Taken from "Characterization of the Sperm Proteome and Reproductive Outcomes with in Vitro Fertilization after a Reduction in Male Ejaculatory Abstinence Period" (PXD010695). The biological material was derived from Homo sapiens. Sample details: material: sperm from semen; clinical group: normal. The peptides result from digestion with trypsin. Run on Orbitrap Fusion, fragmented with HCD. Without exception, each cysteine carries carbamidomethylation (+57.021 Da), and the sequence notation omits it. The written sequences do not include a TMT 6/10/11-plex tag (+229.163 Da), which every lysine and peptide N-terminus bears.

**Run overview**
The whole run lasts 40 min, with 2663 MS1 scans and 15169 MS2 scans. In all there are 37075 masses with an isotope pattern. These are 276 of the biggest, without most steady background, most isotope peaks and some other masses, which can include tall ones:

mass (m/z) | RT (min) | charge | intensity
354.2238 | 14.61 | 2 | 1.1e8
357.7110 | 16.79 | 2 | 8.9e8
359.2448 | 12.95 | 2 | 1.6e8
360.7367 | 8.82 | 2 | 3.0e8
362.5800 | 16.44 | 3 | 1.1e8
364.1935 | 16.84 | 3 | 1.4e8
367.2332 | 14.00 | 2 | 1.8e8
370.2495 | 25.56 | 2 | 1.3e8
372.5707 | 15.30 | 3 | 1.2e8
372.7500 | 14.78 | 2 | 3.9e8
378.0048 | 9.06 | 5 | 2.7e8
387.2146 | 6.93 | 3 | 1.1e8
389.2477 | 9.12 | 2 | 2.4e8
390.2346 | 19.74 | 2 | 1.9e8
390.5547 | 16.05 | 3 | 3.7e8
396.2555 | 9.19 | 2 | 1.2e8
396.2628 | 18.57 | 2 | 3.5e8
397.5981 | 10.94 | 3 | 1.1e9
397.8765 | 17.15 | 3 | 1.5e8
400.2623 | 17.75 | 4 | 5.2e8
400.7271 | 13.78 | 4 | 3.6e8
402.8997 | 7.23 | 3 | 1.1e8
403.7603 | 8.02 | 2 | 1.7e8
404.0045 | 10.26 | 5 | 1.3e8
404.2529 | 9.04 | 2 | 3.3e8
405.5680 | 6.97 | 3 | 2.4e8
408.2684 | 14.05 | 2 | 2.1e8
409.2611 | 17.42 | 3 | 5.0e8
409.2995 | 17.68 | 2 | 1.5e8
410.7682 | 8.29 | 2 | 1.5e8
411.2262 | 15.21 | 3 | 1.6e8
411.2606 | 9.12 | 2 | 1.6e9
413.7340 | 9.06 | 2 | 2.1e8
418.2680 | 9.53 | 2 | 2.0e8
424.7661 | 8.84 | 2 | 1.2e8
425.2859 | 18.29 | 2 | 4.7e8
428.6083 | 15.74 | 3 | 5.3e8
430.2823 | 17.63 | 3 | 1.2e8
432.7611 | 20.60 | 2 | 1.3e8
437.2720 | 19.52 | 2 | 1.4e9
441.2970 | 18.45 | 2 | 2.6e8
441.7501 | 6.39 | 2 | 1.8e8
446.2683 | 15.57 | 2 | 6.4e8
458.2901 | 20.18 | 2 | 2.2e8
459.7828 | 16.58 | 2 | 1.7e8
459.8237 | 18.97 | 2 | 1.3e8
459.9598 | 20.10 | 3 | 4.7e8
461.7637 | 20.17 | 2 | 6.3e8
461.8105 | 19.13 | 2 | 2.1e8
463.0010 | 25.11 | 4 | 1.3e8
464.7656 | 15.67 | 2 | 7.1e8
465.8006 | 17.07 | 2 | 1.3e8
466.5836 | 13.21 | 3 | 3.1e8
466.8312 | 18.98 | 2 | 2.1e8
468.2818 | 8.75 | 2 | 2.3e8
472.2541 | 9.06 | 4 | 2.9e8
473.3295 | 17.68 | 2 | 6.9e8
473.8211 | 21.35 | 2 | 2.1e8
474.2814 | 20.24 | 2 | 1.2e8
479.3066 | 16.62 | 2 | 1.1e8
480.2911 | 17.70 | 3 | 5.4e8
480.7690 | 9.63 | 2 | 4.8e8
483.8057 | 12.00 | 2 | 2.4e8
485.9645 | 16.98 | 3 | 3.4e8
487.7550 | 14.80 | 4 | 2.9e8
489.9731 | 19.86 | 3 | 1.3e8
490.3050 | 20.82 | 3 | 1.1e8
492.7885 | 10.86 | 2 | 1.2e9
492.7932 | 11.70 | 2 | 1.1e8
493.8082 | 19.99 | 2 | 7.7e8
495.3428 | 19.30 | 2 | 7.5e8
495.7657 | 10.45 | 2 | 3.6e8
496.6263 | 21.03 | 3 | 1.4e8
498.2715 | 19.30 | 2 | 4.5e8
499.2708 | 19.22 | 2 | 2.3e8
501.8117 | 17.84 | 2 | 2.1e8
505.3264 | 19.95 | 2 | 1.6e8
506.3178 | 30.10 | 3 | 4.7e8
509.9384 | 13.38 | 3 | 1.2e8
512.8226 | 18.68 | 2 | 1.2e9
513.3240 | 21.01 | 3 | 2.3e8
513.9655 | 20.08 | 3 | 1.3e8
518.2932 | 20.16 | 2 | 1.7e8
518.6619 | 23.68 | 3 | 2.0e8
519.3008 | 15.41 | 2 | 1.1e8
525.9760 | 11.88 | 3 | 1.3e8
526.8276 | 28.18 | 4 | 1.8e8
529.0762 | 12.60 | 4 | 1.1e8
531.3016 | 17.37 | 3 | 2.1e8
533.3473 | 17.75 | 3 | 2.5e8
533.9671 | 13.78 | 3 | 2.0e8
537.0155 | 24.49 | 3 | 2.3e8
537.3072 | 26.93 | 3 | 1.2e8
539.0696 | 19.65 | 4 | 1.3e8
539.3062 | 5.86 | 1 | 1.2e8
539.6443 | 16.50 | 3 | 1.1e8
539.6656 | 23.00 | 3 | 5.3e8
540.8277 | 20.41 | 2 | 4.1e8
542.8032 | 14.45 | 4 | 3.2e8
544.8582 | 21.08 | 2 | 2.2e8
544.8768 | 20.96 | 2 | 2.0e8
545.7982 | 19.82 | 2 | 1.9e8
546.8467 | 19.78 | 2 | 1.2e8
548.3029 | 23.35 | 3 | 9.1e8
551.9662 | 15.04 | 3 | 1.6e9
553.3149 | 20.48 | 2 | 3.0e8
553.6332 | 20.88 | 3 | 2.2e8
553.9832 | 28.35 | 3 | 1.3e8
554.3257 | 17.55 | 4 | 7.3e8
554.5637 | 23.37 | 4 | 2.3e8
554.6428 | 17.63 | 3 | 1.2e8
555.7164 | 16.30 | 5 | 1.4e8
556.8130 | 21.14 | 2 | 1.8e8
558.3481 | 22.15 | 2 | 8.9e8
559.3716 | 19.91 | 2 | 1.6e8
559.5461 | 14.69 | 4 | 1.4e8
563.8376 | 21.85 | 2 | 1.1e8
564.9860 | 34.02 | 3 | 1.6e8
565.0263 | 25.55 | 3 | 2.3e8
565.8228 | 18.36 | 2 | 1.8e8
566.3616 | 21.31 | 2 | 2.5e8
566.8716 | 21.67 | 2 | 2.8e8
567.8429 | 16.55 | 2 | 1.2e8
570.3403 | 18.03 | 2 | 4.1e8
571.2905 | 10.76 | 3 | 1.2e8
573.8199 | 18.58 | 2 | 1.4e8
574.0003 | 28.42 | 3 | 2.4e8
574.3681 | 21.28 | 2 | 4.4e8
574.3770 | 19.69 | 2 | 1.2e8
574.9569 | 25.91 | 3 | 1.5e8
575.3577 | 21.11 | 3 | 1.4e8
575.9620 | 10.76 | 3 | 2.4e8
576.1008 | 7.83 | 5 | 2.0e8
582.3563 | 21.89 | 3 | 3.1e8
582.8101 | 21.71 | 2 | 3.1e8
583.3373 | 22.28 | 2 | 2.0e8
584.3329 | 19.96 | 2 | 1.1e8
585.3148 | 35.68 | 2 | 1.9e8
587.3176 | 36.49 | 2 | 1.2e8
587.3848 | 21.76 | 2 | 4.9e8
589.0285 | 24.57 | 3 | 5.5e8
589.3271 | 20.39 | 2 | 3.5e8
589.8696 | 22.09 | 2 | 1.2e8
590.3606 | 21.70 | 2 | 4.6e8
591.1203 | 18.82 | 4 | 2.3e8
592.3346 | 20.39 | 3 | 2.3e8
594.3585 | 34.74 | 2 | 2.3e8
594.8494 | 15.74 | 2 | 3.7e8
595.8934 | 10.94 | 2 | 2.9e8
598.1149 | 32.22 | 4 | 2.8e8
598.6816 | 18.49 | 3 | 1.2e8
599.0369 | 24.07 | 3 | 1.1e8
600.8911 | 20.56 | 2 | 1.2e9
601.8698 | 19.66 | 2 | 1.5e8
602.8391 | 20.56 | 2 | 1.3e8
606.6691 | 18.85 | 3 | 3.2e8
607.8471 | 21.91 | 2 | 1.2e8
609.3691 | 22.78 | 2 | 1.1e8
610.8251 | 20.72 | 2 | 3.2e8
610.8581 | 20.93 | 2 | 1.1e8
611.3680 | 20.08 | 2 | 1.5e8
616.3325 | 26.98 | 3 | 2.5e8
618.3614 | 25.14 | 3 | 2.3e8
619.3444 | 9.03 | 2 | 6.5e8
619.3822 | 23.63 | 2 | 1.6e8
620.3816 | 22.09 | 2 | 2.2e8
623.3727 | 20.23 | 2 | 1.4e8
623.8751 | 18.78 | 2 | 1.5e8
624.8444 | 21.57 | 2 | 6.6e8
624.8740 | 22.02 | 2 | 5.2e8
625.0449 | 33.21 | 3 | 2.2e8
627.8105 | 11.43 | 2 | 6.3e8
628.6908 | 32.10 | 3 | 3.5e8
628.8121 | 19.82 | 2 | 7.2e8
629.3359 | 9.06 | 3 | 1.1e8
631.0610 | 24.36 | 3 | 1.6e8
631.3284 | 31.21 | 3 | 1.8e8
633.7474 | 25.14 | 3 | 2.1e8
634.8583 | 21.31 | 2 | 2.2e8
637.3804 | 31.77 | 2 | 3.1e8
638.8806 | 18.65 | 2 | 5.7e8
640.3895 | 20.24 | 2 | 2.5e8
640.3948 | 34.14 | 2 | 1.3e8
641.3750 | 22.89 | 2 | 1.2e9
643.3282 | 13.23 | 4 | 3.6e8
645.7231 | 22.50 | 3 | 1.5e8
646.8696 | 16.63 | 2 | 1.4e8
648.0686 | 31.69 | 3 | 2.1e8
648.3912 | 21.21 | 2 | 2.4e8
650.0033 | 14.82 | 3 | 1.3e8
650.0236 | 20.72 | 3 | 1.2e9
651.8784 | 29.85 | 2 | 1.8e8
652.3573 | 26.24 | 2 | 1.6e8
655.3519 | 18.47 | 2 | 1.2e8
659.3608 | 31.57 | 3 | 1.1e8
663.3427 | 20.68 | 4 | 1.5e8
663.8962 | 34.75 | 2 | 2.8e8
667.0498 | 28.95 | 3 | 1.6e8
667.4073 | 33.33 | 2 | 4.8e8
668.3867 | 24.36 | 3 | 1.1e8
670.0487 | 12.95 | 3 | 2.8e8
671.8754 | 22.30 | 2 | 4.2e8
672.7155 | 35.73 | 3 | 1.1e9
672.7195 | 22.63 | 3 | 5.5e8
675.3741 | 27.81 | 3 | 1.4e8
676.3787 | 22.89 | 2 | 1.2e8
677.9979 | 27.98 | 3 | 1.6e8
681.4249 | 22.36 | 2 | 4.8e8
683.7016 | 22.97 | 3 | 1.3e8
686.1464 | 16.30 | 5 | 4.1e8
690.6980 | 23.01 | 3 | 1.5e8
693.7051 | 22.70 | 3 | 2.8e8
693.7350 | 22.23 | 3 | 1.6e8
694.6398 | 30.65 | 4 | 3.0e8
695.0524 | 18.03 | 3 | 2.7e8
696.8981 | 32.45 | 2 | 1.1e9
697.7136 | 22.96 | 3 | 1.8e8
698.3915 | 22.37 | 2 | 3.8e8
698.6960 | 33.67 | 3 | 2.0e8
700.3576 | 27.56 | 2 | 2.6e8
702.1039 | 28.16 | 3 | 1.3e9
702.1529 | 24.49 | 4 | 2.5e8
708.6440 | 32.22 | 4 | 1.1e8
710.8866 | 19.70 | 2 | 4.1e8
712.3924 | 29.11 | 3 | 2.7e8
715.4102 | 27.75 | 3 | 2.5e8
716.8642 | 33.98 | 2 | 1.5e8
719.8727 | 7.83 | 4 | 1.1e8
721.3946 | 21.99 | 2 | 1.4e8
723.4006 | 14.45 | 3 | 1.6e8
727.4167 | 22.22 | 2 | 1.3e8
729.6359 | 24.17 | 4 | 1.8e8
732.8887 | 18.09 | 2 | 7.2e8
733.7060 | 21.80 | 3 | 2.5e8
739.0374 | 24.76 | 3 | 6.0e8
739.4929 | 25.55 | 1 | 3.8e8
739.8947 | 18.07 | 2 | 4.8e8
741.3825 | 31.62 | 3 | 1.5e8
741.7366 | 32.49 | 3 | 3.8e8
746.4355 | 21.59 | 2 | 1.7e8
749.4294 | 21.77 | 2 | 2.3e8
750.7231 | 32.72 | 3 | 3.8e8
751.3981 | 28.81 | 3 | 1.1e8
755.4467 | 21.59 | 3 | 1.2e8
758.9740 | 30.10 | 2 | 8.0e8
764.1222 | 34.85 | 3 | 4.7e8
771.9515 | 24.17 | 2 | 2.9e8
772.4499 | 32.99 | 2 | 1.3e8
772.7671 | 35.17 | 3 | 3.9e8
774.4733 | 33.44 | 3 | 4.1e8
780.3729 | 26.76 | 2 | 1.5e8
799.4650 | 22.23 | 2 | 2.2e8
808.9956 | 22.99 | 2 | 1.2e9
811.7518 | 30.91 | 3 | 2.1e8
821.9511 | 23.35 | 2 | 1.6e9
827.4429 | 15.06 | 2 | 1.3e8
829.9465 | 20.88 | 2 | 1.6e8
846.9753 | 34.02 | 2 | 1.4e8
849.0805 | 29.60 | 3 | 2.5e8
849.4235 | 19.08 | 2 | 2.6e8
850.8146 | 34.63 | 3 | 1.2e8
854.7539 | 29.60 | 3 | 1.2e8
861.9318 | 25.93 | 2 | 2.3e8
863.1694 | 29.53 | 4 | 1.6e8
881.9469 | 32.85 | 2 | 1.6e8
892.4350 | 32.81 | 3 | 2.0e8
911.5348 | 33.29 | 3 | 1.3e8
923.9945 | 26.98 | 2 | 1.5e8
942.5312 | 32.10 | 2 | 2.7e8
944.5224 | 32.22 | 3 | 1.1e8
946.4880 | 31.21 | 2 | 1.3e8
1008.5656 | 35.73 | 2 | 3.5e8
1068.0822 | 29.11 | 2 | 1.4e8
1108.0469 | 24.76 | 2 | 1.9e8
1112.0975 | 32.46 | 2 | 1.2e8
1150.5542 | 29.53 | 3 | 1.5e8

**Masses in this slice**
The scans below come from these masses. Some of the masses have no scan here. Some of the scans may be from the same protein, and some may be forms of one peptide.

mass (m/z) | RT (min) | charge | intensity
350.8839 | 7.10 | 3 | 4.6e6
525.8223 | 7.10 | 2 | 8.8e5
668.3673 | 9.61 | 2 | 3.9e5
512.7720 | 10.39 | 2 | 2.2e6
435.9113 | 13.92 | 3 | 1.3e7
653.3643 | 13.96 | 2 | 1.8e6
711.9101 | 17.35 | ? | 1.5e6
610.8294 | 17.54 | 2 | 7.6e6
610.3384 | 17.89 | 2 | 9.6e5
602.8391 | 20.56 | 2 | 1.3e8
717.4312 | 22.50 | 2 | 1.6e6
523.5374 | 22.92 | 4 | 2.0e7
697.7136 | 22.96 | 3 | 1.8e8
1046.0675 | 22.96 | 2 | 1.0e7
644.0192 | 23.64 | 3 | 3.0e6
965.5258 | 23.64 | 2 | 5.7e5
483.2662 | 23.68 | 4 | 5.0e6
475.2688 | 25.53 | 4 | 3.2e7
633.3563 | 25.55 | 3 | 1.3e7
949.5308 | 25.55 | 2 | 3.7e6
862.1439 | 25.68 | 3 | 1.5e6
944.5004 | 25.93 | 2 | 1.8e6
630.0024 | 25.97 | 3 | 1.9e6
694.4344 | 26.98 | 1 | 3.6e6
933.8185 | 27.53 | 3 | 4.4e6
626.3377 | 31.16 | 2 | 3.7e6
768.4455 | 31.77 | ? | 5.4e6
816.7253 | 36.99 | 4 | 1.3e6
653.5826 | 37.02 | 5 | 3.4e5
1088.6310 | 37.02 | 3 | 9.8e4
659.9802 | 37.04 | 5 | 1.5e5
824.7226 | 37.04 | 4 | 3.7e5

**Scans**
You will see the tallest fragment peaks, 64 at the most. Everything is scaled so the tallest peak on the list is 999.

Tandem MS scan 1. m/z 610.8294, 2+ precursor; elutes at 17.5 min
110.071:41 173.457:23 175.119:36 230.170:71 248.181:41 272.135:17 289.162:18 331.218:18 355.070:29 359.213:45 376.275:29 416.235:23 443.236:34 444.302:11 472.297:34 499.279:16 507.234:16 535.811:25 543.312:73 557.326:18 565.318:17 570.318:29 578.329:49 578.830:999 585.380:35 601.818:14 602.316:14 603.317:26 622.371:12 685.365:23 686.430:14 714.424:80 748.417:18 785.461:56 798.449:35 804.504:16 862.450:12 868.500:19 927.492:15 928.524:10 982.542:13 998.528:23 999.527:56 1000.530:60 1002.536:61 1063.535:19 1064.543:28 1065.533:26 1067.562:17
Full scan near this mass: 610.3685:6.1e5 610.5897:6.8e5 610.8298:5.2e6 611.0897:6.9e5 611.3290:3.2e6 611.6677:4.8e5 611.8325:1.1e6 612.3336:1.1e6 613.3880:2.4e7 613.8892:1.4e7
Assignment: EILEAM(+15.99)NR
Probability: 99%
Source protein: Glycerol kinase 2 (GK2, Q14410)
What each peak is:
- 175.119: y1
- 230.170: intact tag
- 272.135: y2-NH3
- 289.162: y2
- 331.218: a1
- 359.213: b1
- 443.236: y4-CH4SO
- 444.302: a2
- 472.297: b2
- 507.234: y4
- 578.830: p-CH4SO²⁺
- 585.380: b3
- 601.818: p-H2O²⁺
- 602.316: p-NH3²⁺
- 685.365: y6-CH4SO
- 686.430: a4
- 714.424: b4
- 785.461: b5
- 798.449: y7-CH4SO
- 862.450: y7
- 868.500: b6-CH4SO
- 982.542: b7-CH4SO

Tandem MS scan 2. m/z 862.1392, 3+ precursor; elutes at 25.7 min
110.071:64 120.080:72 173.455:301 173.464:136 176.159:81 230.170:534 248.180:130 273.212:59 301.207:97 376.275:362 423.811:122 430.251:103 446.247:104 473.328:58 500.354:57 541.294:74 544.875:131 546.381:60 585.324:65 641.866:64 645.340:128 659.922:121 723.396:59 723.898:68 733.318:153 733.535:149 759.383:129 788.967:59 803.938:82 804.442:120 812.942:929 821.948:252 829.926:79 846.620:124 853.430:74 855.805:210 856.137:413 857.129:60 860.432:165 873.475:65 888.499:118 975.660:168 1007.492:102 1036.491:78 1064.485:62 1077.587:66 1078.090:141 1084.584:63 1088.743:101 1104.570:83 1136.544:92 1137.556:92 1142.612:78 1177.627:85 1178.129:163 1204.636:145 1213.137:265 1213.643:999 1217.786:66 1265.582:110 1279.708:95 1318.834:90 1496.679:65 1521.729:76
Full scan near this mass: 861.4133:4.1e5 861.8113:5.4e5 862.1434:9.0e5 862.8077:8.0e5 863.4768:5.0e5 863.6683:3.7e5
Assignment: no reliable match

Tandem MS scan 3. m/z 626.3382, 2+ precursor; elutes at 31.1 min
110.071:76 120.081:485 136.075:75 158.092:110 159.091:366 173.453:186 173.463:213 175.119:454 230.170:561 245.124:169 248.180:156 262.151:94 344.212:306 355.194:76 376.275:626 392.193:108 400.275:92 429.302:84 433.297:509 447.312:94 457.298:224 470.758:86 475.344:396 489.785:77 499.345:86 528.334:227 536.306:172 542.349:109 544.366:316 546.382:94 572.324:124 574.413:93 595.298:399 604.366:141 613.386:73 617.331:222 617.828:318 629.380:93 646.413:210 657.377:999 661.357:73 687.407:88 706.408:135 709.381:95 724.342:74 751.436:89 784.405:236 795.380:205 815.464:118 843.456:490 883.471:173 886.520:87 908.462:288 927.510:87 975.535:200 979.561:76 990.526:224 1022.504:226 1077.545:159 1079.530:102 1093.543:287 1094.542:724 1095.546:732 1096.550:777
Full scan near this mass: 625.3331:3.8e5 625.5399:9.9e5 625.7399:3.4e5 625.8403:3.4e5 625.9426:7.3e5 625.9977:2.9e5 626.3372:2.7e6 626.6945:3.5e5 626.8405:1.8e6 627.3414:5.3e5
Assignment: NLAEWFSR
Probability: 99%
Source protein: NLR family member X1 (NLRX1, Q86UT6)
What each peak is:
- 120.081: F immonium
- 158.092: y1-NH3
- 159.091: W immonium
- 175.119: y1
- 230.170: intact tag
- 245.124: y2-NH3
- 262.151: y2
- 344.212: b1
- 392.193: y3-NH3
- 429.302: a2
- 457.298: b2
- 528.334: b3
- 595.298: y4
- 617.331: p-H2O²⁺
- 617.828: p-NH3²⁺
- 629.380: a4
- 657.377: b4
- 724.342: y5
- 795.380: y6
- 815.464: a5
- 843.456: b5
- 908.462: y7
- 990.526: b6
Looks chimeric with: GIFGFTDSDCIGK (3+), giving y1 376.275, b2 400.275, y2 433.297, y3 546.382, b4 604.366, y4 706.408, b5 751.436

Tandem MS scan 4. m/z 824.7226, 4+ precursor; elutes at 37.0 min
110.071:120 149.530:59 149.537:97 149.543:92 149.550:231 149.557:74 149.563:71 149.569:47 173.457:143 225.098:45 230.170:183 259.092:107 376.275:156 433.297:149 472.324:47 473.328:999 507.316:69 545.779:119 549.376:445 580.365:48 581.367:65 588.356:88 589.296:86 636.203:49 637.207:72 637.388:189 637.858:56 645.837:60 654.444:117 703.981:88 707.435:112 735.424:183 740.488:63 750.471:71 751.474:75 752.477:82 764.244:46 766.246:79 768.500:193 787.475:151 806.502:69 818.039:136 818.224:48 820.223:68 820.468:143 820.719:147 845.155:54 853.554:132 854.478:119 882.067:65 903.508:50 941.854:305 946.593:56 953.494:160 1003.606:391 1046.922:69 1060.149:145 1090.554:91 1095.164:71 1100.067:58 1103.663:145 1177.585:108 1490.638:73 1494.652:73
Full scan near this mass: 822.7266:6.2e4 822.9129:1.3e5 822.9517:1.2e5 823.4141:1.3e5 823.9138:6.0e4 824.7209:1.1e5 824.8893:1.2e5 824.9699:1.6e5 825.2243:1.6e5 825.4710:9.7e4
Assignment: GNLLLKPIVEVAGQDISHW(+31.99)FDPK
Probability: 90%
Source protein: Cytochrome b5 domain-containing protein 1 (CYB5D1, Q6P9G0)
What each peak is:
- 110.071: H immonium
- 225.098: int(SH)
- 230.170: intact tag
- 376.275: y1
- 473.328: y2
- 545.779: y6²⁺
- 549.376: b6²⁺
- 588.356: y3
- 589.296: y7²⁺
- 645.837: y8²⁺
- 654.444: b8²⁺
- 703.981: b9²⁺
- 735.424: y4
- 740.488: b5
- 768.500: b10²⁺
- 818.039: b11²⁺
- 820.223: p-H2O⁴⁺
- 820.468: p-NH3⁴⁺
- 820.719: p-NH3⁴⁺ M+1
- 853.554: b12²⁺
- 882.067: b13²⁺
- 903.508: b20³⁺
- 941.854: b21³⁺
- 953.494: y5
- 1003.606: b15²⁺
- 1060.149: b16²⁺
- 1090.554: y6
- 1100.067: y17²⁺
- 1103.663: b17²⁺
- 1177.585: y7

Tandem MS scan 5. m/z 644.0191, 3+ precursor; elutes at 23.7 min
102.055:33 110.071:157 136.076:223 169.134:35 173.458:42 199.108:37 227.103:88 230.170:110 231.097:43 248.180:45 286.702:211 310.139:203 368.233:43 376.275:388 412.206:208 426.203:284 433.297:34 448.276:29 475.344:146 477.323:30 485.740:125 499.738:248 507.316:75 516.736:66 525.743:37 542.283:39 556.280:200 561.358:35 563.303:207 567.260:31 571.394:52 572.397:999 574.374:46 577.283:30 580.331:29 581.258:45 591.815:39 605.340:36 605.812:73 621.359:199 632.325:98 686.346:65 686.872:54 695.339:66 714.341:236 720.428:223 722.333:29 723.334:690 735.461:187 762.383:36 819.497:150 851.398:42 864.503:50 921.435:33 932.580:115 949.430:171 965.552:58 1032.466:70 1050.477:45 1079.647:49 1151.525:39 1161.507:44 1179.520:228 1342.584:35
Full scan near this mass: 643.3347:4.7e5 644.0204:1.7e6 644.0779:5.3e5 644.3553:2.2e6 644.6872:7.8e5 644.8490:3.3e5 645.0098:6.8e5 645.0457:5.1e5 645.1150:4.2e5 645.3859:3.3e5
Assignment: EW(+31.99)HHFLVVNMK
Probability: 90%
Source protein: Phosphatidylethanolamine-binding protein 1 (PEBP1, P30086)
What each peak is:
- 102.055: E immonium
- 110.071: H immonium
- 230.170: intact tag
- 376.275: y1
- 426.203: b4²⁺
- 499.738: b5²⁺
- 507.316: y2
- 556.280: b6²⁺
- 577.283: b2
- 605.812: b7²⁺
- 621.359: y3
- 686.346: a3
- 714.341: b3
- 720.428: y4
- 819.497: y5
- 851.398: b4
- 932.580: y6
- 1079.647: y7

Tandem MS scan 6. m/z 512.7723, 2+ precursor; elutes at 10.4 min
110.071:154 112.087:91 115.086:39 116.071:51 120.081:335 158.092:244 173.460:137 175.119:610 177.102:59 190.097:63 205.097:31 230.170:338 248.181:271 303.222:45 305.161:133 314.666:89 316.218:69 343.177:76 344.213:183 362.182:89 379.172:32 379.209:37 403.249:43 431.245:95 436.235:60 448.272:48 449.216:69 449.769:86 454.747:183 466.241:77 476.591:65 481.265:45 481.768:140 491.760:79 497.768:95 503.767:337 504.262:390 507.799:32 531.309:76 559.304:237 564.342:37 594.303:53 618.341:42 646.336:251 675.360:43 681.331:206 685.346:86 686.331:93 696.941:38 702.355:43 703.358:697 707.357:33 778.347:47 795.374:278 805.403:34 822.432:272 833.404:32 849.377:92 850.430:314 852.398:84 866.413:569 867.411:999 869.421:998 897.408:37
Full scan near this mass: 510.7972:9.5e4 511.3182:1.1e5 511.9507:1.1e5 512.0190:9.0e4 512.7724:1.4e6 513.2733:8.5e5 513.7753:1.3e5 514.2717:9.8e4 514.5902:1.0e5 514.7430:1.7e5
Assignment: NSQSGFR
Probability: 99%
Source protein: 85/88 kDa calcium-independent phospholipase A2 (PLA2G6, O60733)
What each peak is:
- 112.087: R-NH3 immonium
- 120.081: F immonium
- 158.092: y1-NH3
- 175.119: y1
- 177.102: int(GF-CO)
- 205.097: int(GF)
- 230.170: intact tag
- 305.161: y2-NH3
- 316.218: a1
- 344.213: b1
- 362.182: y3-NH3
- 379.209: y3
- 403.249: a2
- 431.245: b2
- 449.216: y4-NH3
- 466.241: y4
- 503.767: p-H2O²⁺
- 504.262: p-NH3²⁺
- 531.309: a3
- 559.304: b3
- 594.303: y5
- 618.341: a4
- 646.336: b4
- 675.360: a5
- 681.331: y6
- 685.346: b5-H2O
- 686.331: b5-NH3
- 703.358: b5
- 822.432: a6
- 833.404: b6-NH3
- 850.430: b6

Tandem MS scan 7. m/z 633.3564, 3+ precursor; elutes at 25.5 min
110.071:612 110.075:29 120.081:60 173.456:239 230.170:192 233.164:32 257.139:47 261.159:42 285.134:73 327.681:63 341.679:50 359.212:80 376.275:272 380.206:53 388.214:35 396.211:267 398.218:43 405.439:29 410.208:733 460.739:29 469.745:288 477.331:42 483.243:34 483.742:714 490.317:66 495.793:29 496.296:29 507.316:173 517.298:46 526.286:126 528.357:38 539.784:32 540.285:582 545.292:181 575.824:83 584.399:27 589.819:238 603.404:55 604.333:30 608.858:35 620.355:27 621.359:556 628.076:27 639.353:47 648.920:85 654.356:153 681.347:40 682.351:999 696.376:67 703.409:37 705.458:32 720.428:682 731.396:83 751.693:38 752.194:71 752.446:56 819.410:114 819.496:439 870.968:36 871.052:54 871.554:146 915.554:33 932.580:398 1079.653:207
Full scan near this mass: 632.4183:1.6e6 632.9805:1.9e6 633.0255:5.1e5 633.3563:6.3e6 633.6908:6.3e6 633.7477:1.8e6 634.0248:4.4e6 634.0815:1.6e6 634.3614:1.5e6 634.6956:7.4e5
Compared with scan 5, this peptide measures about 31.99 Da lighter. Recurring here: that scan's y1, y2, y3, y4, y5, y6 and y7. Moved by the same mass, divided by the ion's charge: that scan's b2 to 545.292, b3 to 682.351, b4 to 819.410, b4²⁺ to 410.208, b5²⁺ to 483.742.
Assignment: EWHHFLVVNMK
Probability: 99%
Source protein: Phosphatidylethanolamine-binding protein 1 (PEBP1, P30086)
What each peak is:
- 110.071: H immonium
- 120.081: F immonium
- 230.170: intact tag
- 233.164: int(FL-CO)
- 257.139: int(HF-CO)
- 261.159: int(FL)
- 285.134: int(HF)
- 341.679: b3²⁺
- 359.212: b1
- 376.275: y1
- 398.218: int(HFL)
- 410.208: b4²⁺
- 483.742: b5²⁺
- 507.316: y2
- 517.298: a2
- 540.285: b6²⁺
- 545.292: b2
- 589.819: b7²⁺
- 604.333: y3-NH3
- 608.858: y8²⁺
- 621.359: y3
- 639.353: b8²⁺
- 654.356: a3
- 682.351: b3
- 696.376: b9²⁺
- 720.428: y4
- 819.410: b4
- 819.496: y5
- 915.554: y6-NH3
- 932.580: y6
- 1079.653: y7

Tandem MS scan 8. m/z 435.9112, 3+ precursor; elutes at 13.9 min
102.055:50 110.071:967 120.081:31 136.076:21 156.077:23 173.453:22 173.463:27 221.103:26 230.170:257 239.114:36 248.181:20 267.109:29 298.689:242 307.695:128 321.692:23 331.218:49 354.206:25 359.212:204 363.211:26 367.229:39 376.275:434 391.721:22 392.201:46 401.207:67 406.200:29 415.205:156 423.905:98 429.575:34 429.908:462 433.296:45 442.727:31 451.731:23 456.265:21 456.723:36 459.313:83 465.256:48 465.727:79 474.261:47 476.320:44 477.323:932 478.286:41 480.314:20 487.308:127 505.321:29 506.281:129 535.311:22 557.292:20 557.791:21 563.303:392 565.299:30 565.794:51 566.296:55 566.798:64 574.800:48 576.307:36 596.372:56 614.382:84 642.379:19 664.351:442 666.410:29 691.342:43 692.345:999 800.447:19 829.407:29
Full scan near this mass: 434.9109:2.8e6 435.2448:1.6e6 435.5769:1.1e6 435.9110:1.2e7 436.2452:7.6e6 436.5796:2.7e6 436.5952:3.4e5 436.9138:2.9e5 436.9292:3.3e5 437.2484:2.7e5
Assignment: EFGEHTK
Probability: 99%
Source protein: 85/88 kDa calcium-independent phospholipase A2 (PLA2G6, O60733)
What each peak is:
- 102.055: E immonium
- 110.071: H immonium
- 120.081: F immonium
- 221.103: int(HT-H2O)
- 230.170: intact tag
- 239.114: int(HT)
- 267.109: int(EH)
- 298.689: y3-H2O²⁺
- 307.695: y3²⁺
- 331.218: a1
- 359.212: b1
- 363.211: y4-H2O²⁺
- 376.275: y1
- 391.721: y5-H2O²⁺
- 406.200: b5-H2O²⁺
- 415.205: b5²⁺
- 429.908: p-H2O³⁺
- 456.723: b6-H2O²⁺
- 459.313: y2-H2O
- 465.256: y6-H2O²⁺
- 465.727: b6²⁺
- 474.261: y6²⁺
- 477.323: y2
- 478.286: a2
- 506.281: b2
- 535.311: a3
- 563.303: b3
- 596.372: y3-H2O
- 614.382: y3
- 664.351: a4
- 692.345: b4
- 800.447: y5
- 829.407: b5

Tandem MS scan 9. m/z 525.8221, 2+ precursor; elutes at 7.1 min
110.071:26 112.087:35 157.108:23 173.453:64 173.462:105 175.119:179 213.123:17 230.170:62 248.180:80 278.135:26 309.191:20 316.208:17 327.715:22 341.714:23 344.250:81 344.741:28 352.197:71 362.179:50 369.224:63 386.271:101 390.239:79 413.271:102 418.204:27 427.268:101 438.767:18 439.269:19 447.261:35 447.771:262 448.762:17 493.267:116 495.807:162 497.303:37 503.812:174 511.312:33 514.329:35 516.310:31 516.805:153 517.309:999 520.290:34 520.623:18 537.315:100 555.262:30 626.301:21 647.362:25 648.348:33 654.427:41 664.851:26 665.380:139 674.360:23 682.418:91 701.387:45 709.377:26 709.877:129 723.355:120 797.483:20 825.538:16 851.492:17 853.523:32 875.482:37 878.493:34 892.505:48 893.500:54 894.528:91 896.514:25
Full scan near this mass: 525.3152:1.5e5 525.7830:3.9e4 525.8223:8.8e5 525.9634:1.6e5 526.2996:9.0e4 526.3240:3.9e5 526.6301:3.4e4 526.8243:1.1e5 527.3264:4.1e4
Assignment: RQPAPPR
Probability: 95%
Source protein: Large ribosomal subunit protein eL21 (RPL21, P46778)
What each peak is:
- 112.087: R-NH3 immonium
- 157.108: y1-H2O
- 175.119: y1
- 230.170: intact tag
- 341.714: b4²⁺
- 352.197: y3-NH3
- 369.224: y3
- 386.271: b1
- 390.239: b5²⁺
- 438.767: b6²⁺
- 439.269: b6²⁺ M+1
- 497.303: b2-NH3
- 514.329: b2
- 517.309: p-NH3²⁺
- 520.290: y5-NH3
- 537.315: y5
- 648.348: y6-NH3
- 654.427: a4
- 665.380: y6
- 682.418: b4

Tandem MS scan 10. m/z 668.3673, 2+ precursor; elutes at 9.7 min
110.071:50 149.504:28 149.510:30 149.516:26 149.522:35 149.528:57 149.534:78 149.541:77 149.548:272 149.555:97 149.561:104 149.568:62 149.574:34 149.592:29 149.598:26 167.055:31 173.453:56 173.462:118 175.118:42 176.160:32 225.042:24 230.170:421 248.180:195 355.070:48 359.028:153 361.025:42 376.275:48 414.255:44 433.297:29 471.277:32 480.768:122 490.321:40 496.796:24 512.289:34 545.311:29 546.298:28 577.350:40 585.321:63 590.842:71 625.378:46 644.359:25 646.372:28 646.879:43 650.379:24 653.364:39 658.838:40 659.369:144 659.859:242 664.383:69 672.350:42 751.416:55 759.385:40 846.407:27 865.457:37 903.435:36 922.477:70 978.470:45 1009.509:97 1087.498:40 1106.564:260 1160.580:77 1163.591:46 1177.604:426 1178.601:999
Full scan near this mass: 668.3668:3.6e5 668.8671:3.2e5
Assignment: PSGNSSSGGK
Probability: 99%
Source protein: Peptidyl-prolyl cis-trans isomerase NIMA-interacting 1 (PIN1, Q13526) (or a close relative)
What each peak is:
- 230.170: intact tag
- 376.275: y1
- 414.255: b2
- 433.297: y2
- 471.277: b3
- 490.321: y3
- 577.350: y4
- 585.321: b4
- 644.359: a5
- 646.372: y5-H2O
- 659.859: p-NH3²⁺
- 664.383: y5
- 672.350: b5
- 751.416: y6
- 759.385: b6
- 846.407: b7
- 865.457: y7
- 903.435: b8
- 922.477: y8
- 1009.509: y9

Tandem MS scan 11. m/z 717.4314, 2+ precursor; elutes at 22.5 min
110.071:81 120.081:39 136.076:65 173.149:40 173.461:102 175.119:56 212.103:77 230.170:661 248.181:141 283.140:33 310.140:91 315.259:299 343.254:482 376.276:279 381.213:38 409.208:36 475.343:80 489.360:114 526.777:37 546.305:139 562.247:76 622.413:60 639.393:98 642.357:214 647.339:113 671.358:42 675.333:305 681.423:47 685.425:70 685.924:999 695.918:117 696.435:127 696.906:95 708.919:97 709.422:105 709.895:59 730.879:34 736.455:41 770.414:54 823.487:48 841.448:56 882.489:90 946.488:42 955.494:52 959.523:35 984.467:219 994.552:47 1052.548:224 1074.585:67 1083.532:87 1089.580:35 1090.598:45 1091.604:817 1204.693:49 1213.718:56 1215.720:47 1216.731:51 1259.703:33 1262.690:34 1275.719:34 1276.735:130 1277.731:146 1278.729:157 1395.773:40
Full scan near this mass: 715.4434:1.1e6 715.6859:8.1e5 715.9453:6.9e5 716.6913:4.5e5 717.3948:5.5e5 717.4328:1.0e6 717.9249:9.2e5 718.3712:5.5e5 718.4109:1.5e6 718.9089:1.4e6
Assignment: IPGNSNFVK
Probability: 99%
Source protein: Glycerol kinase 2 (GK2, Q14410)
What each peak is:
- 120.081: F immonium
- 230.170: intact tag
- 315.259: a1
- 343.254: b1
- 376.276: y1
- 475.343: y2
- 546.305: y8²⁺
- 622.413: y3
- 708.919: p-NH3²⁺
- 709.422: p-NH3²⁺ M+1
- 736.455: y4
- 823.487: y5
- 959.523: b7
- 994.552: y7
- 1074.585: y8-NH3
- 1091.604: y8

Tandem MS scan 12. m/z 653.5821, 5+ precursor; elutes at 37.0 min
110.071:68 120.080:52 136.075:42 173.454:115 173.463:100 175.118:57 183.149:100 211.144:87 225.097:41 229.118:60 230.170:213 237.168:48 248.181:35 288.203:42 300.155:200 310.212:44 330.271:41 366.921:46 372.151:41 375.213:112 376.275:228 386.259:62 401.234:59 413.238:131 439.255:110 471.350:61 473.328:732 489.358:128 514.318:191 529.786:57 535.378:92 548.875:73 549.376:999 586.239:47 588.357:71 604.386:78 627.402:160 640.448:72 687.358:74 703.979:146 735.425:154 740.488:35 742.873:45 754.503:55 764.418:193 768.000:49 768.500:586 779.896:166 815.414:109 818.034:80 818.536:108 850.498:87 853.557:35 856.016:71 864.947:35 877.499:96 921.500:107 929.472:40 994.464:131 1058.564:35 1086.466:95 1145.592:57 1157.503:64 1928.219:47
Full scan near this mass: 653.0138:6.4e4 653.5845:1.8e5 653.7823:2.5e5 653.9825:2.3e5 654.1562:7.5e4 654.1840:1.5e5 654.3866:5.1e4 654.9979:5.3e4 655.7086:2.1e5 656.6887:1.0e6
Compared with scan 4, the neutral mass is about 31.99 Da lighter. The peaks in common include scan 4's b9²⁺, b10²⁺, b11²⁺, b12²⁺, y1, y2, y3 and y4. Shifted by that mass, divided by the ion's charge: scan 4's y5 to 921.500, y6 to 1058.564, y6²⁺ to 529.786, y7 to 1145.592.
Assignment: GNLLLKPIVEVAGQDISHWFDPK
Probability: 99%
Source protein: Cytochrome b5 domain-containing protein 1 (CYB5D1, Q6P9G0)
What each peak is:
- 110.071: H immonium
- 120.080: F immonium
- 183.149: int(PI-CO)
- 211.144: int(PI)
- 225.097: int(SH)
- 229.118: int(VE)
- 230.170: intact tag
- 237.168: y2²⁺
- 300.155: int(EVA)
- 310.212: int(PIV)
- 372.151: int(AGQD)
- 376.275: y1
- 401.234: b2
- 439.255: int(PIVE)
- 471.350: int(LK)
- 473.328: y2
- 514.318: b3
- 529.786: y6²⁺
- 549.376: b6²⁺
- 586.239: int(HWFD)
- 588.357: y3
- 627.402: b4
- 687.358: y9²⁺
- 703.979: b9²⁺
- 735.425: y4
- 740.488: b5
- 742.873: y10-NH3²⁺
- 768.500: b10²⁺
- 779.896: y11²⁺
- 815.414: y12²⁺
- 818.034: b11²⁺
- 818.536: b11²⁺ M+1
- 853.557: b12²⁺
- 864.947: y13²⁺
- 921.500: y5
- 929.472: y14²⁺
- 1058.564: y6
- 1145.592: y7

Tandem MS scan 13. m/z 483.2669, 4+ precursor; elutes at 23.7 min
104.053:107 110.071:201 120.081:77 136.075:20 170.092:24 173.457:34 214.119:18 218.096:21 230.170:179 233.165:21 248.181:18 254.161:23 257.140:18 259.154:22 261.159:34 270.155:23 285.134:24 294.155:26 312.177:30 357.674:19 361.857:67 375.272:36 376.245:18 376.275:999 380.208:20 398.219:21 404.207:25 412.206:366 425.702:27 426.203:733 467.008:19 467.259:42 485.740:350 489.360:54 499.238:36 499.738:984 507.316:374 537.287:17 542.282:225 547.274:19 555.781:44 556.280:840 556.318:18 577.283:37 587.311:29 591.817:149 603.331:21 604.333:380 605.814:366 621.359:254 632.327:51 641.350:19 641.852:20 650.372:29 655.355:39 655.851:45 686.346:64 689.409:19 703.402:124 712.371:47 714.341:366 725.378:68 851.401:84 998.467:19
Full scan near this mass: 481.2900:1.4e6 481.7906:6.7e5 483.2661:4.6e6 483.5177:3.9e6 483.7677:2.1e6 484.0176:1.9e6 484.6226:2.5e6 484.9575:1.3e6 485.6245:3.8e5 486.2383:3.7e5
The same neutral mass as scan 5, in a different charge state and at about the same time. The peaks in common include scan 5's b4, b4²⁺, b5²⁺, b6²⁺, b7²⁺, y1, y2 and y3.
Assignment: EW(+31.99)HHFLVVNMK
Probability: 90%
Source protein: Phosphatidylethanolamine-binding protein 1 (PEBP1, P30086)
What each peak is:
- 104.053: M immonium
- 110.071: H immonium
- 120.081: F immonium
- 214.119: int(VN)
- 230.170: intact tag
- 233.165: int(FL-CO)
- 254.161: y2²⁺
- 257.140: int(HF-CO)
- 261.159: int(FL)
- 285.134: int(HF)
- 357.674: b3²⁺
- 376.275: y1
- 398.219: int(HFL)
- 404.207: b7³⁺
- 426.203: b4²⁺
- 499.738: b5²⁺
- 507.316: y2
- 547.274: b6-H2O²⁺
- 556.280: b6²⁺
- 577.283: b2
- 604.333: y3-NH3
- 605.814: b7²⁺
- 621.359: y3
- 686.346: a3
- 703.402: y4-NH3
- 712.371: b9²⁺
- 714.341: b3
- 851.401: b4
- 998.467: b5

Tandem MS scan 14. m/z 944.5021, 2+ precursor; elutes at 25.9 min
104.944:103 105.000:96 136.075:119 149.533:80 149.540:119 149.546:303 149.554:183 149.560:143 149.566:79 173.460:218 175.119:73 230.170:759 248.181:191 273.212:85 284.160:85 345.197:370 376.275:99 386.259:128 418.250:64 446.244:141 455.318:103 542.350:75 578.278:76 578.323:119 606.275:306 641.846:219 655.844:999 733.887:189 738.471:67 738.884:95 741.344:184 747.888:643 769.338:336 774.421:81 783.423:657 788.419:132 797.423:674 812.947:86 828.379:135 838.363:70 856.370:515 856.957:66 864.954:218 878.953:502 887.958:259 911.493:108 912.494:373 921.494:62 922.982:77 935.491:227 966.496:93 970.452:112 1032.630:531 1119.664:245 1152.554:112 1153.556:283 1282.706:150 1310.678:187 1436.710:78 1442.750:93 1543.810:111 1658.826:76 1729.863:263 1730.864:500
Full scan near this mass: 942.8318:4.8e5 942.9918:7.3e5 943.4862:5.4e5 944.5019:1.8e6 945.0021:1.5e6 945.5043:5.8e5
Assignment: DTCYSPKPSVYL
Probability: 99%
Source protein: CD2-associated protein (CD2AP, Q9Y5K6)
What each peak is:
- 136.075: Y immonium
- 230.170: intact tag
- 284.160: int(PSV)
- 345.197: b1
- 418.250: a2
- 446.244: b2
- 455.318: int(PK)
- 542.350: int(SPK)
- 578.278: a3
- 578.323: y5
- 606.275: b3
- 655.844: b7²⁺
- 738.471: int(PKPSV)
- 738.884: b9-H2O²⁺
- 741.344: a4
- 747.888: b9²⁺
- 769.338: b4
- 788.419: b10-H2O²⁺
- 797.423: b10²⁺
- 828.379: a5
- 838.363: b5-H2O
- 856.370: b5
- 878.953: b11²⁺
- 935.491: p-H2O²⁺
- 1032.630: y7
- 1119.664: y8
- 1310.678: b7
- 1442.750: y10
- 1543.810: y11

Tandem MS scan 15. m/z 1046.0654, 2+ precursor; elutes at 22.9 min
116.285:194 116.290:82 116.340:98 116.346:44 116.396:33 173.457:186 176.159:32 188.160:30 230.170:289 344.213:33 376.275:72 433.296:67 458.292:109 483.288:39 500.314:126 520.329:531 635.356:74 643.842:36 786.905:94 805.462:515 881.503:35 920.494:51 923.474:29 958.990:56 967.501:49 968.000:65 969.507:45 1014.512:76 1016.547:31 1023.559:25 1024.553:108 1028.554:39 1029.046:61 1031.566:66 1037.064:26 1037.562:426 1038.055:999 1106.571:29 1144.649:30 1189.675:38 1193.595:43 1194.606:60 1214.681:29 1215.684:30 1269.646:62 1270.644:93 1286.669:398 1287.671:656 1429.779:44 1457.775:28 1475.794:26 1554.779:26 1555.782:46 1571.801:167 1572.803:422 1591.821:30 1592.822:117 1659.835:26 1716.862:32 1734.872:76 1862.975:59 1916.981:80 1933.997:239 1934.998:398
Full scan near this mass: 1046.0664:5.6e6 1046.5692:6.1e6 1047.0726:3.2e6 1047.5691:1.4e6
Assignment: NRPTSISWDGLDSGK
Probability: 99%
Source protein: Phosphatidylethanolamine-binding protein 1 (PEBP1, P30086)
What each peak is:
- 230.170: intact tag
- 344.213: b1
- 376.275: y1
- 433.296: y2
- 483.288: b2-NH3
- 500.314: b2
- 520.329: y3
- 635.356: y4
- 643.842: b9²⁺
- 805.462: y6
- 881.503: b6-NH3
- 920.494: y7
- 1037.064: p-H2O²⁺
- 1037.562: p-NH3²⁺
- 1038.055: p-NH3²⁺ M+1
- 1106.571: y8
- 1193.595: y9
- 1194.606: y9 M+1
- 1269.646: b9-NH3
- 1270.644: b9-NH3 M+1
- 1286.669: b9
- 1554.779: b12-NH3
- 1555.782: b12-NH3 M+1
- 1571.801: b12
- 1591.821: y13

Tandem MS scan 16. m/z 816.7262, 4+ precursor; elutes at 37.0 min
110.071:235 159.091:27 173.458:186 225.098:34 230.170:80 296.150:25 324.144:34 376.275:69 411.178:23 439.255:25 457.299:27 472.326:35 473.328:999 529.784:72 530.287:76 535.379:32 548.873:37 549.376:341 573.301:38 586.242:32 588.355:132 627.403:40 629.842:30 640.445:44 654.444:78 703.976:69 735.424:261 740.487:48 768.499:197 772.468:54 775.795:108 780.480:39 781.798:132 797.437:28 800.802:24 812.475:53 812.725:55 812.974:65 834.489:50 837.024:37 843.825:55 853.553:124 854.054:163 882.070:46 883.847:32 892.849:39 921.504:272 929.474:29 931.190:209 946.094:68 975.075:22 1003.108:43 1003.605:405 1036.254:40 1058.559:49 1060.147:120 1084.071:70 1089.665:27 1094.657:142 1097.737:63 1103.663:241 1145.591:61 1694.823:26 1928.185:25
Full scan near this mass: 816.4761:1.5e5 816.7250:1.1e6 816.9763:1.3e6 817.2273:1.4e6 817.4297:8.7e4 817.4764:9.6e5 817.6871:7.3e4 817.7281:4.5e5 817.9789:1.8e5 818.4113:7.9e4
The same neutral mass as scan 12, in a different charge state and at about the same time. Shared peaks include that scan's y2, y3, y4, y5, y6, y6²⁺, y7 and y14²⁺.
Assignment: GNLLLKPIVEVAGQDISHWFDPK
Probability: 99%
Source protein: Cytochrome b5 domain-containing protein 1 (CYB5D1, Q6P9G0)
What each peak is:
- 110.071: H immonium
- 159.091: W immonium
- 225.098: int(SH)
- 230.170: intact tag
- 296.150: int(HW-CO)
- 324.144: int(HW)
- 376.275: y1
- 411.178: int(SHW)
- 439.255: int(PIVE)
- 473.328: y2
- 529.784: y6²⁺
- 530.287: y6²⁺ M+1
- 549.376: b6²⁺
- 573.301: y7²⁺
- 586.242: int(HWFD)
- 588.355: y3
- 627.403: b4
- 629.842: y8²⁺
- 654.444: b8²⁺
- 703.976: b9²⁺
- 735.424: y4
- 740.487: b5
- 768.499: b10²⁺
- 781.798: b18³⁺
- 812.475: p-NH3⁴⁺
- 812.725: p-NH3⁴⁺ M+1
- 812.974: p-NH3⁴⁺ M+2
- 843.825: b19³⁺
- 853.553: b12²⁺
- 854.054: b12²⁺ M+1
- 882.070: b13²⁺
- 892.849: b20³⁺
- 921.504: y5
- 929.474: y14²⁺
- 931.190: b21³⁺
- 946.094: b14²⁺
- 1003.605: b15²⁺
- 1058.559: y6
- 1060.147: b16²⁺
- 1084.071: y17²⁺
- 1094.657: b17-H2O²⁺
- 1097.737: b6
- 1103.663: b17²⁺
- 1145.591: y7

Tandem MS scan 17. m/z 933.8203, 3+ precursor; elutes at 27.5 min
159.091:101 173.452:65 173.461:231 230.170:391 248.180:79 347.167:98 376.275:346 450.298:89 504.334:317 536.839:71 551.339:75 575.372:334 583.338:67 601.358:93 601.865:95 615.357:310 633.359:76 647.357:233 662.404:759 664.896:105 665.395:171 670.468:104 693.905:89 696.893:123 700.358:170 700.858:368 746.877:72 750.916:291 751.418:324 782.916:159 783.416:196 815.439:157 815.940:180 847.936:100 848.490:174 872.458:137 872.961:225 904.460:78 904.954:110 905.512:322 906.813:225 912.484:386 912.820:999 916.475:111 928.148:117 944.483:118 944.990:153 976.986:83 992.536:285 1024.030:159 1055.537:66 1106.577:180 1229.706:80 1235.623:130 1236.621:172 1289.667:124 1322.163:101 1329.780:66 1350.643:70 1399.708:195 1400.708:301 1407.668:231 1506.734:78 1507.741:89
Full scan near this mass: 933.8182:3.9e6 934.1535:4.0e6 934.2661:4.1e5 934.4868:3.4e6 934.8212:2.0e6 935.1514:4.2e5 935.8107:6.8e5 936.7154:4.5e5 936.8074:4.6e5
Assignment: M(+15.99)KPWFEVGDENSGWSAQK
Probability: 99%
Source protein: General vesicular transport factor p115 (USO1, O60763)
What each peak is:
- 159.091: W immonium
- 230.170: intact tag
- 376.275: y1
- 504.334: y2
- 575.372: y3
- 647.357: b6²⁺
- 662.404: y4
- 670.468: b2-CH4SO
- 696.893: b7²⁺
- 782.916: b9²⁺
- 783.416: b9²⁺ M+1
- 848.490: y5
- 904.460: b11²⁺
- 904.954: b11²⁺ M+1
- 905.512: y6
- 912.484: p-CH4SO³⁺
- 912.820: p-CH4SO³⁺ M+1
- 928.148: p-NH3³⁺
- 992.536: y7
- 1106.577: y8
- 1229.706: b6-CH4SO
- 1235.623: y9
- 1236.621: y9 M+1
- 1350.643: y10
- 1407.668: y11
- 1506.734: y12
- 1507.741: y12 M+1

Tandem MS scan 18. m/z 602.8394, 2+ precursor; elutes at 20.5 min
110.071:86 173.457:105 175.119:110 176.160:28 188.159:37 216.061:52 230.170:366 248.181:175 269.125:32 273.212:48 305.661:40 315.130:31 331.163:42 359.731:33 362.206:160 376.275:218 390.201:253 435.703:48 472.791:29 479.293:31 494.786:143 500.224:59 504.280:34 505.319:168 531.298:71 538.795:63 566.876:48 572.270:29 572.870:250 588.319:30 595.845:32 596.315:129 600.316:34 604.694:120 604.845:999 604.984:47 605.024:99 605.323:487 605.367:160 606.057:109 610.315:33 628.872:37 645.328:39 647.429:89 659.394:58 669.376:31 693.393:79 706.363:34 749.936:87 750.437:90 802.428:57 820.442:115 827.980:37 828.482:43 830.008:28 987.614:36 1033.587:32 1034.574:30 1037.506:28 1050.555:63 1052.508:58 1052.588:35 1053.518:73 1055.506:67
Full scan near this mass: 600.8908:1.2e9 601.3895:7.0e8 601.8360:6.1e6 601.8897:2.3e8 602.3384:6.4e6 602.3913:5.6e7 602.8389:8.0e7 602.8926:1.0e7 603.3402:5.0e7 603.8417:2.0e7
Assignment: no confident match

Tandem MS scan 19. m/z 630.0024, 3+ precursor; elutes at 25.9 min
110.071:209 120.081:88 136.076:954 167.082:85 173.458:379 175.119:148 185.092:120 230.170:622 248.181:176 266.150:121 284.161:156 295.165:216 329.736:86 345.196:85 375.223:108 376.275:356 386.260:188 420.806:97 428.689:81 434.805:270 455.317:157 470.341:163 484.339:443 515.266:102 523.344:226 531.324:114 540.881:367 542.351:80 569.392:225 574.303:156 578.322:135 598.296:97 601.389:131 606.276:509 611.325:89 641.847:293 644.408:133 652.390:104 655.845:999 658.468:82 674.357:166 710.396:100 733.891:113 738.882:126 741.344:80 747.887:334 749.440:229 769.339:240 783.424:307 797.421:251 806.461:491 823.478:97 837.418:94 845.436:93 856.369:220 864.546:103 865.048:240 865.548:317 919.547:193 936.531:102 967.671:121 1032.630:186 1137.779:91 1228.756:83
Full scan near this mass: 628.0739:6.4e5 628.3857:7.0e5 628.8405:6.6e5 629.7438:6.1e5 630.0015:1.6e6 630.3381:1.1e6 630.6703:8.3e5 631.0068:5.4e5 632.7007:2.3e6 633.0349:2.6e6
The same neutral mass as scan 14, at another charge and at about the same time. Shared peaks include scan 14's b3, b4, b5, b7²⁺, b9²⁺, b10²⁺, y5 and y7.
Assignment: DTCYSPKPSVYL
Probability: 99%
Source protein: CD2-associated protein (CD2AP, Q9Y5K6)
What each peak is:
- 136.076: Y immonium
- 230.170: intact tag
- 266.150: int(PSV-H2O)
- 284.161: int(PSV)
- 295.165: y2
- 345.196: b1
- 542.351: int(SPK)
- 578.322: y5
- 606.276: b3
- 655.845: b7²⁺
- 738.882: b9-H2O²⁺
- 741.344: a4
- 747.887: b9²⁺
- 769.339: b4
- 797.421: b10²⁺
- 856.369: b5
- 1032.630: y7

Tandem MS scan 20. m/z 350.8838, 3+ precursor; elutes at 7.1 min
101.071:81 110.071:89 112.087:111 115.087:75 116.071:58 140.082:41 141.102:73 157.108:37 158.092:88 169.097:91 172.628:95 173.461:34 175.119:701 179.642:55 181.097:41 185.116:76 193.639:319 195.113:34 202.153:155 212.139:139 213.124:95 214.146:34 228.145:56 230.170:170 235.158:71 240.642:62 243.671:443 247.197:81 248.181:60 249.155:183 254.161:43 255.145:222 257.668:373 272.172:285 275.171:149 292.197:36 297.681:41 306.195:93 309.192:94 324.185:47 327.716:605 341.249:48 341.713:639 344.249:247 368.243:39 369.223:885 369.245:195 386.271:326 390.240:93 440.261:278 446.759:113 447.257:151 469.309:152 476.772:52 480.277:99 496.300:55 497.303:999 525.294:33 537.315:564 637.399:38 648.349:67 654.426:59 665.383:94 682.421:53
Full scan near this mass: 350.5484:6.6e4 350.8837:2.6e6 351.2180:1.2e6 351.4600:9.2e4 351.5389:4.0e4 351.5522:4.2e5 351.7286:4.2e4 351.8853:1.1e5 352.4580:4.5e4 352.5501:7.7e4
Same neutral mass as scan 9, in a different charge state and at about the same time. Recurring here: scan 9's b1, b4, b4²⁺, b5²⁺, y1, y3 and y5.
Assignment: RQPAPPR
Probability: 99%
Source protein: Large ribosomal subunit protein eL21 (RPL21, P46778)
What each peak is:
- 101.071: Q immonium
- 112.087: R-NH3 immonium
- 141.102: int(PA-CO)
- 157.108: y1-H2O
- 158.092: y1-NH3
- 169.097: int(PA)
- 175.119: y1
- 185.116: y3²⁺
- 193.639: b1²⁺
- 195.113: int(PP)
- 230.170: intact tag
- 249.155: b2-NH3²⁺
- 254.161: y2-H2O
- 255.145: y2-NH3
- 257.668: b2²⁺
- 272.172: y2
- 297.681: b3-NH3²⁺
- 306.195: b3²⁺
- 341.713: b4²⁺
- 369.223: y3
- 386.271: b1
- 390.240: b5²⁺
- 440.261: y4
- 497.303: b2-NH3
- 537.315: y5
- 648.349: y6-NH3
- 654.426: a4
- 682.421: b4

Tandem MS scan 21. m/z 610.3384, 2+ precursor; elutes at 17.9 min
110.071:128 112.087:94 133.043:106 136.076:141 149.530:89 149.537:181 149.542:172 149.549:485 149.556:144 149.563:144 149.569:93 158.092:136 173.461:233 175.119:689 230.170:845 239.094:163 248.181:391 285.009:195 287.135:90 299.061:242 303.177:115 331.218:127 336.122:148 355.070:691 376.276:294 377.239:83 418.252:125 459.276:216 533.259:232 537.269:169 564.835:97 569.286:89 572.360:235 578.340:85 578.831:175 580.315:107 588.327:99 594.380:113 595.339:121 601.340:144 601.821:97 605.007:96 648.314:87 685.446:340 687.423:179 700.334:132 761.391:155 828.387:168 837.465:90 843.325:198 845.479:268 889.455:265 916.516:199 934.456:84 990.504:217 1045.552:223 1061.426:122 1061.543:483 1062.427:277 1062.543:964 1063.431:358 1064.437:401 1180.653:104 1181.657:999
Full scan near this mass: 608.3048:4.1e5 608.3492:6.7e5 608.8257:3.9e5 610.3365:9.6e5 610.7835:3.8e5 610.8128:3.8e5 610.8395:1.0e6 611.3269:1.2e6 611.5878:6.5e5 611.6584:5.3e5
Assignment: TQILCAER
Probability: 99%
Source protein: ATP-dependent RNA helicase DHX58 (DHX58, Q96C10)
What each peak is:
- 112.087: R-NH3 immonium
- 133.043: C(cam) immonium
- 158.092: y1-NH3
- 175.119: y1
- 230.170: intact tag
- 287.135: y2-NH3
- 331.218: b1
- 459.276: b2
- 572.360: b3
- 601.821: p-NH3²⁺
- 648.314: y5
- 685.446: b4
- 761.391: y6
- 845.479: b5
- 889.455: y7
- 916.516: b6
- 1045.552: b7

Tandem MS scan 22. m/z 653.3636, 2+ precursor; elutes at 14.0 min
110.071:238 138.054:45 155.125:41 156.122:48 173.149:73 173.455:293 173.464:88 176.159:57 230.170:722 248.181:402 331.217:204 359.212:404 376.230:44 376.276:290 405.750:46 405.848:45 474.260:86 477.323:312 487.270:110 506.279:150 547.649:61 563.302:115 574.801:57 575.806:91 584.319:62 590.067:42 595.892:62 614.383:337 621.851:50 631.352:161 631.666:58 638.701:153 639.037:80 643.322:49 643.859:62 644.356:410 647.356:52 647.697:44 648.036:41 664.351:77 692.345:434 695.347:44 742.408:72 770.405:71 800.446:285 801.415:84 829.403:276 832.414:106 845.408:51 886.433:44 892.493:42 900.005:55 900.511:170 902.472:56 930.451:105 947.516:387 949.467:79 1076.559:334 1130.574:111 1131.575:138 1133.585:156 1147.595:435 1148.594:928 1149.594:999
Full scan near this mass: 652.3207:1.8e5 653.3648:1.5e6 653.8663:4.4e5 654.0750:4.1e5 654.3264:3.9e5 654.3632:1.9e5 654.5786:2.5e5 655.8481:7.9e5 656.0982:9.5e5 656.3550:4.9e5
The same neutral mass as scan 8, in a different charge state and at about the same time. Shared peaks include that scan's b3, b4, b5, y1, y2, y3, y5 and y6²⁺.
Assignment: EFGEHTK
Probability: 99%
Source protein: 85/88 kDa calcium-independent phospholipase A2 (PLA2G6, O60733)
What each peak is:
- 110.071: H immonium
- 230.170: intact tag
- 331.217: a1
- 359.212: b1
- 376.276: y1
- 474.260: y6²⁺
- 477.323: y2
- 506.279: b2
- 563.302: b3
- 614.383: y3
- 644.356: p-H2O²⁺
- 664.351: a4
- 692.345: b4
- 800.446: y5
- 829.403: b5
- 930.451: b6
- 947.516: y6

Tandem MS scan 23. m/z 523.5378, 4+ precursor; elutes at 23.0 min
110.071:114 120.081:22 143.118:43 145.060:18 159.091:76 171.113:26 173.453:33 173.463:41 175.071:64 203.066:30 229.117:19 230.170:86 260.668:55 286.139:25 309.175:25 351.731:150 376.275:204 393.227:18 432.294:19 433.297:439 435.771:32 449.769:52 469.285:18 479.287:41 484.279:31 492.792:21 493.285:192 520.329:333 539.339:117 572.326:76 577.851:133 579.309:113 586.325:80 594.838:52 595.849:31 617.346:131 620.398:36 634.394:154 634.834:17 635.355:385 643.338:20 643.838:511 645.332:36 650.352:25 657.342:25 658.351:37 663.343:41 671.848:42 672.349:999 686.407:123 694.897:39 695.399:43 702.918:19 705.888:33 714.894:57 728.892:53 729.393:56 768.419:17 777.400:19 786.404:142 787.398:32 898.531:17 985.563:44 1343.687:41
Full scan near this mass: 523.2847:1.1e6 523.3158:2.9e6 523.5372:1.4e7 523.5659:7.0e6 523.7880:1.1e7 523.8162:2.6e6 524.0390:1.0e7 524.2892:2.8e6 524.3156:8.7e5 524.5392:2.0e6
Same neutral mass as scan 15, at another charge and at about the same time. Recurring here: scan 15's b9²⁺, y1, y2, y3 and y4.
Assignment: NRPTSISWDGLDSGK
Probability: 99%
Source protein: Phosphatidylethanolamine-binding protein 1 (PEBP1, P30086)
What each peak is:
- 143.118: int(GL-CO)
- 145.060: int(SG)
- 159.091: W immonium
- 171.113: int(GL)
- 175.071: int(DS-CO)
- 203.066: int(DS)
- 229.117: int(LD)
- 230.170: intact tag
- 260.668: y3²⁺
- 286.139: int(PTS)
- 309.175: y4-H2O²⁺
- 376.275: y1
- 393.227: b5²⁺
- 433.297: y2
- 449.769: b6²⁺
- 484.279: b7-H2O²⁺
- 493.285: b7²⁺
- 520.329: y3
- 586.325: b8²⁺
- 617.346: y4-H2O
- 634.834: b9-H2O²⁺
- 635.355: y4
- 643.838: b9²⁺
- 645.332: y10-NH3²⁺
- 663.343: b10-H2O²⁺
- 672.349: b10²⁺
- 728.892: b11²⁺
- 729.393: b11²⁺ M+1
- 768.419: b5-NH3
- 777.400: b12-H2O²⁺
- 786.404: b12²⁺
- 898.531: b6
- 985.563: b7
- 1343.687: b10

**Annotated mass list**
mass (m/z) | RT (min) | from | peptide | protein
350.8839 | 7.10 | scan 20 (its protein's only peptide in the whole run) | RQPAPPR | RPL21 (rests on one peptide)
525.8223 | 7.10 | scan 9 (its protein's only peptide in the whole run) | RQPAPPR | RPL21 (rests on one peptide)
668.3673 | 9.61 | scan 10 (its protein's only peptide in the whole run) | PSGNSSSGGK | PIN1 (or a close relative) (rests on one peptide)
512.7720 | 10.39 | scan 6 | NSQSGFR | PLA2G6
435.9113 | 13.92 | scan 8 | EFGEHTK | PLA2G6
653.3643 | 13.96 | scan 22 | EFGEHTK | PLA2G6
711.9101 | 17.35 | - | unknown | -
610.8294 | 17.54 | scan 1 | EILEAM(+15.99)NR | GK2
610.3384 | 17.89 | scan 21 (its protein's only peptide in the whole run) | TQILCAER | DHX58 (rests on one peptide)
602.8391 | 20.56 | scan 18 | unknown | -
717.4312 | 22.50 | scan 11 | IPGNSNFVK | GK2
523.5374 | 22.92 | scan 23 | NRPTSISWDGLDSGK | PEBP1
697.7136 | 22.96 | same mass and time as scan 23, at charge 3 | NRPTSISWDGLDSGK | PEBP1
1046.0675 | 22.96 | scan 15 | NRPTSISWDGLDSGK | PEBP1
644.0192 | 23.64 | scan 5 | EW(+31.99)HHFLVVNMK | PEBP1
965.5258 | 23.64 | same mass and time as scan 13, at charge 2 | EW(+31.99)HHFLVVNMK | PEBP1
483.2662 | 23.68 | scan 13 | EW(+31.99)HHFLVVNMK | PEBP1
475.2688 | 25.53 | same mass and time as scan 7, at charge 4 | EWHHFLVVNMK | PEBP1
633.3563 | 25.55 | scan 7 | EWHHFLVVNMK | PEBP1
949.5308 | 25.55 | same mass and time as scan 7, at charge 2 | EWHHFLVVNMK | PEBP1
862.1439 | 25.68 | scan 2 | unknown | -
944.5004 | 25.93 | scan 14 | DTCYSPKPSVYL | CD2AP
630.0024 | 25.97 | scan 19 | DTCYSPKPSVYL | CD2AP
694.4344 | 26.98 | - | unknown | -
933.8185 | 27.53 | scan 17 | M(+15.99)KPWFEVGDENSGWSAQK | USO1
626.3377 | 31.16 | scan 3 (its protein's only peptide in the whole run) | NLAEWFSR | NLRX1 (rests on one peptide)
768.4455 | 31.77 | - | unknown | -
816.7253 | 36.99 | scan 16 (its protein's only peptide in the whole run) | GNLLLKPIVEVAGQDISHWFDPK | CYB5D1 (rests on one peptide)
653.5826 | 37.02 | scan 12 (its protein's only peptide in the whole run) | GNLLLKPIVEVAGQDISHWFDPK | CYB5D1 (rests on one peptide)
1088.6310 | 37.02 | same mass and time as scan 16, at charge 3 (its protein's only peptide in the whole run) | GNLLLKPIVEVAGQDISHWFDPK | CYB5D1 (rests on one peptide)
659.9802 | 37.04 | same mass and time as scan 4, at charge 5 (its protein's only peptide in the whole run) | GNLLLKPIVEVAGQDISHW(+31.99)FDPK | CYB5D1 (rests on one peptide)
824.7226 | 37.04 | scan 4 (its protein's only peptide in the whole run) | GNLLLKPIVEVAGQDISHW(+31.99)FDPK | CYB5D1 (rests on one peptide)

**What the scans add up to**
- Scans 1 and 11: 2 peptides of Glycerol kinase 2 (GK2, Q14410). These scans cover residues 130-138 and 406-413 of its 553 residues.
- Scans 5, 7, 13, 15 and 23: 2 peptides of Phosphatidylethanolamine-binding protein 1 (PEBP1, P30086). These scans cover residues 48-62 and 83-93 of its 187 residues.
- Scans 6, 8 and 22: 2 peptides of 85/88 kDa calcium-independent phospholipase A2 (PLA2G6, O60733). These scans cover residues 64-70 and 567-573 of its 806 residues.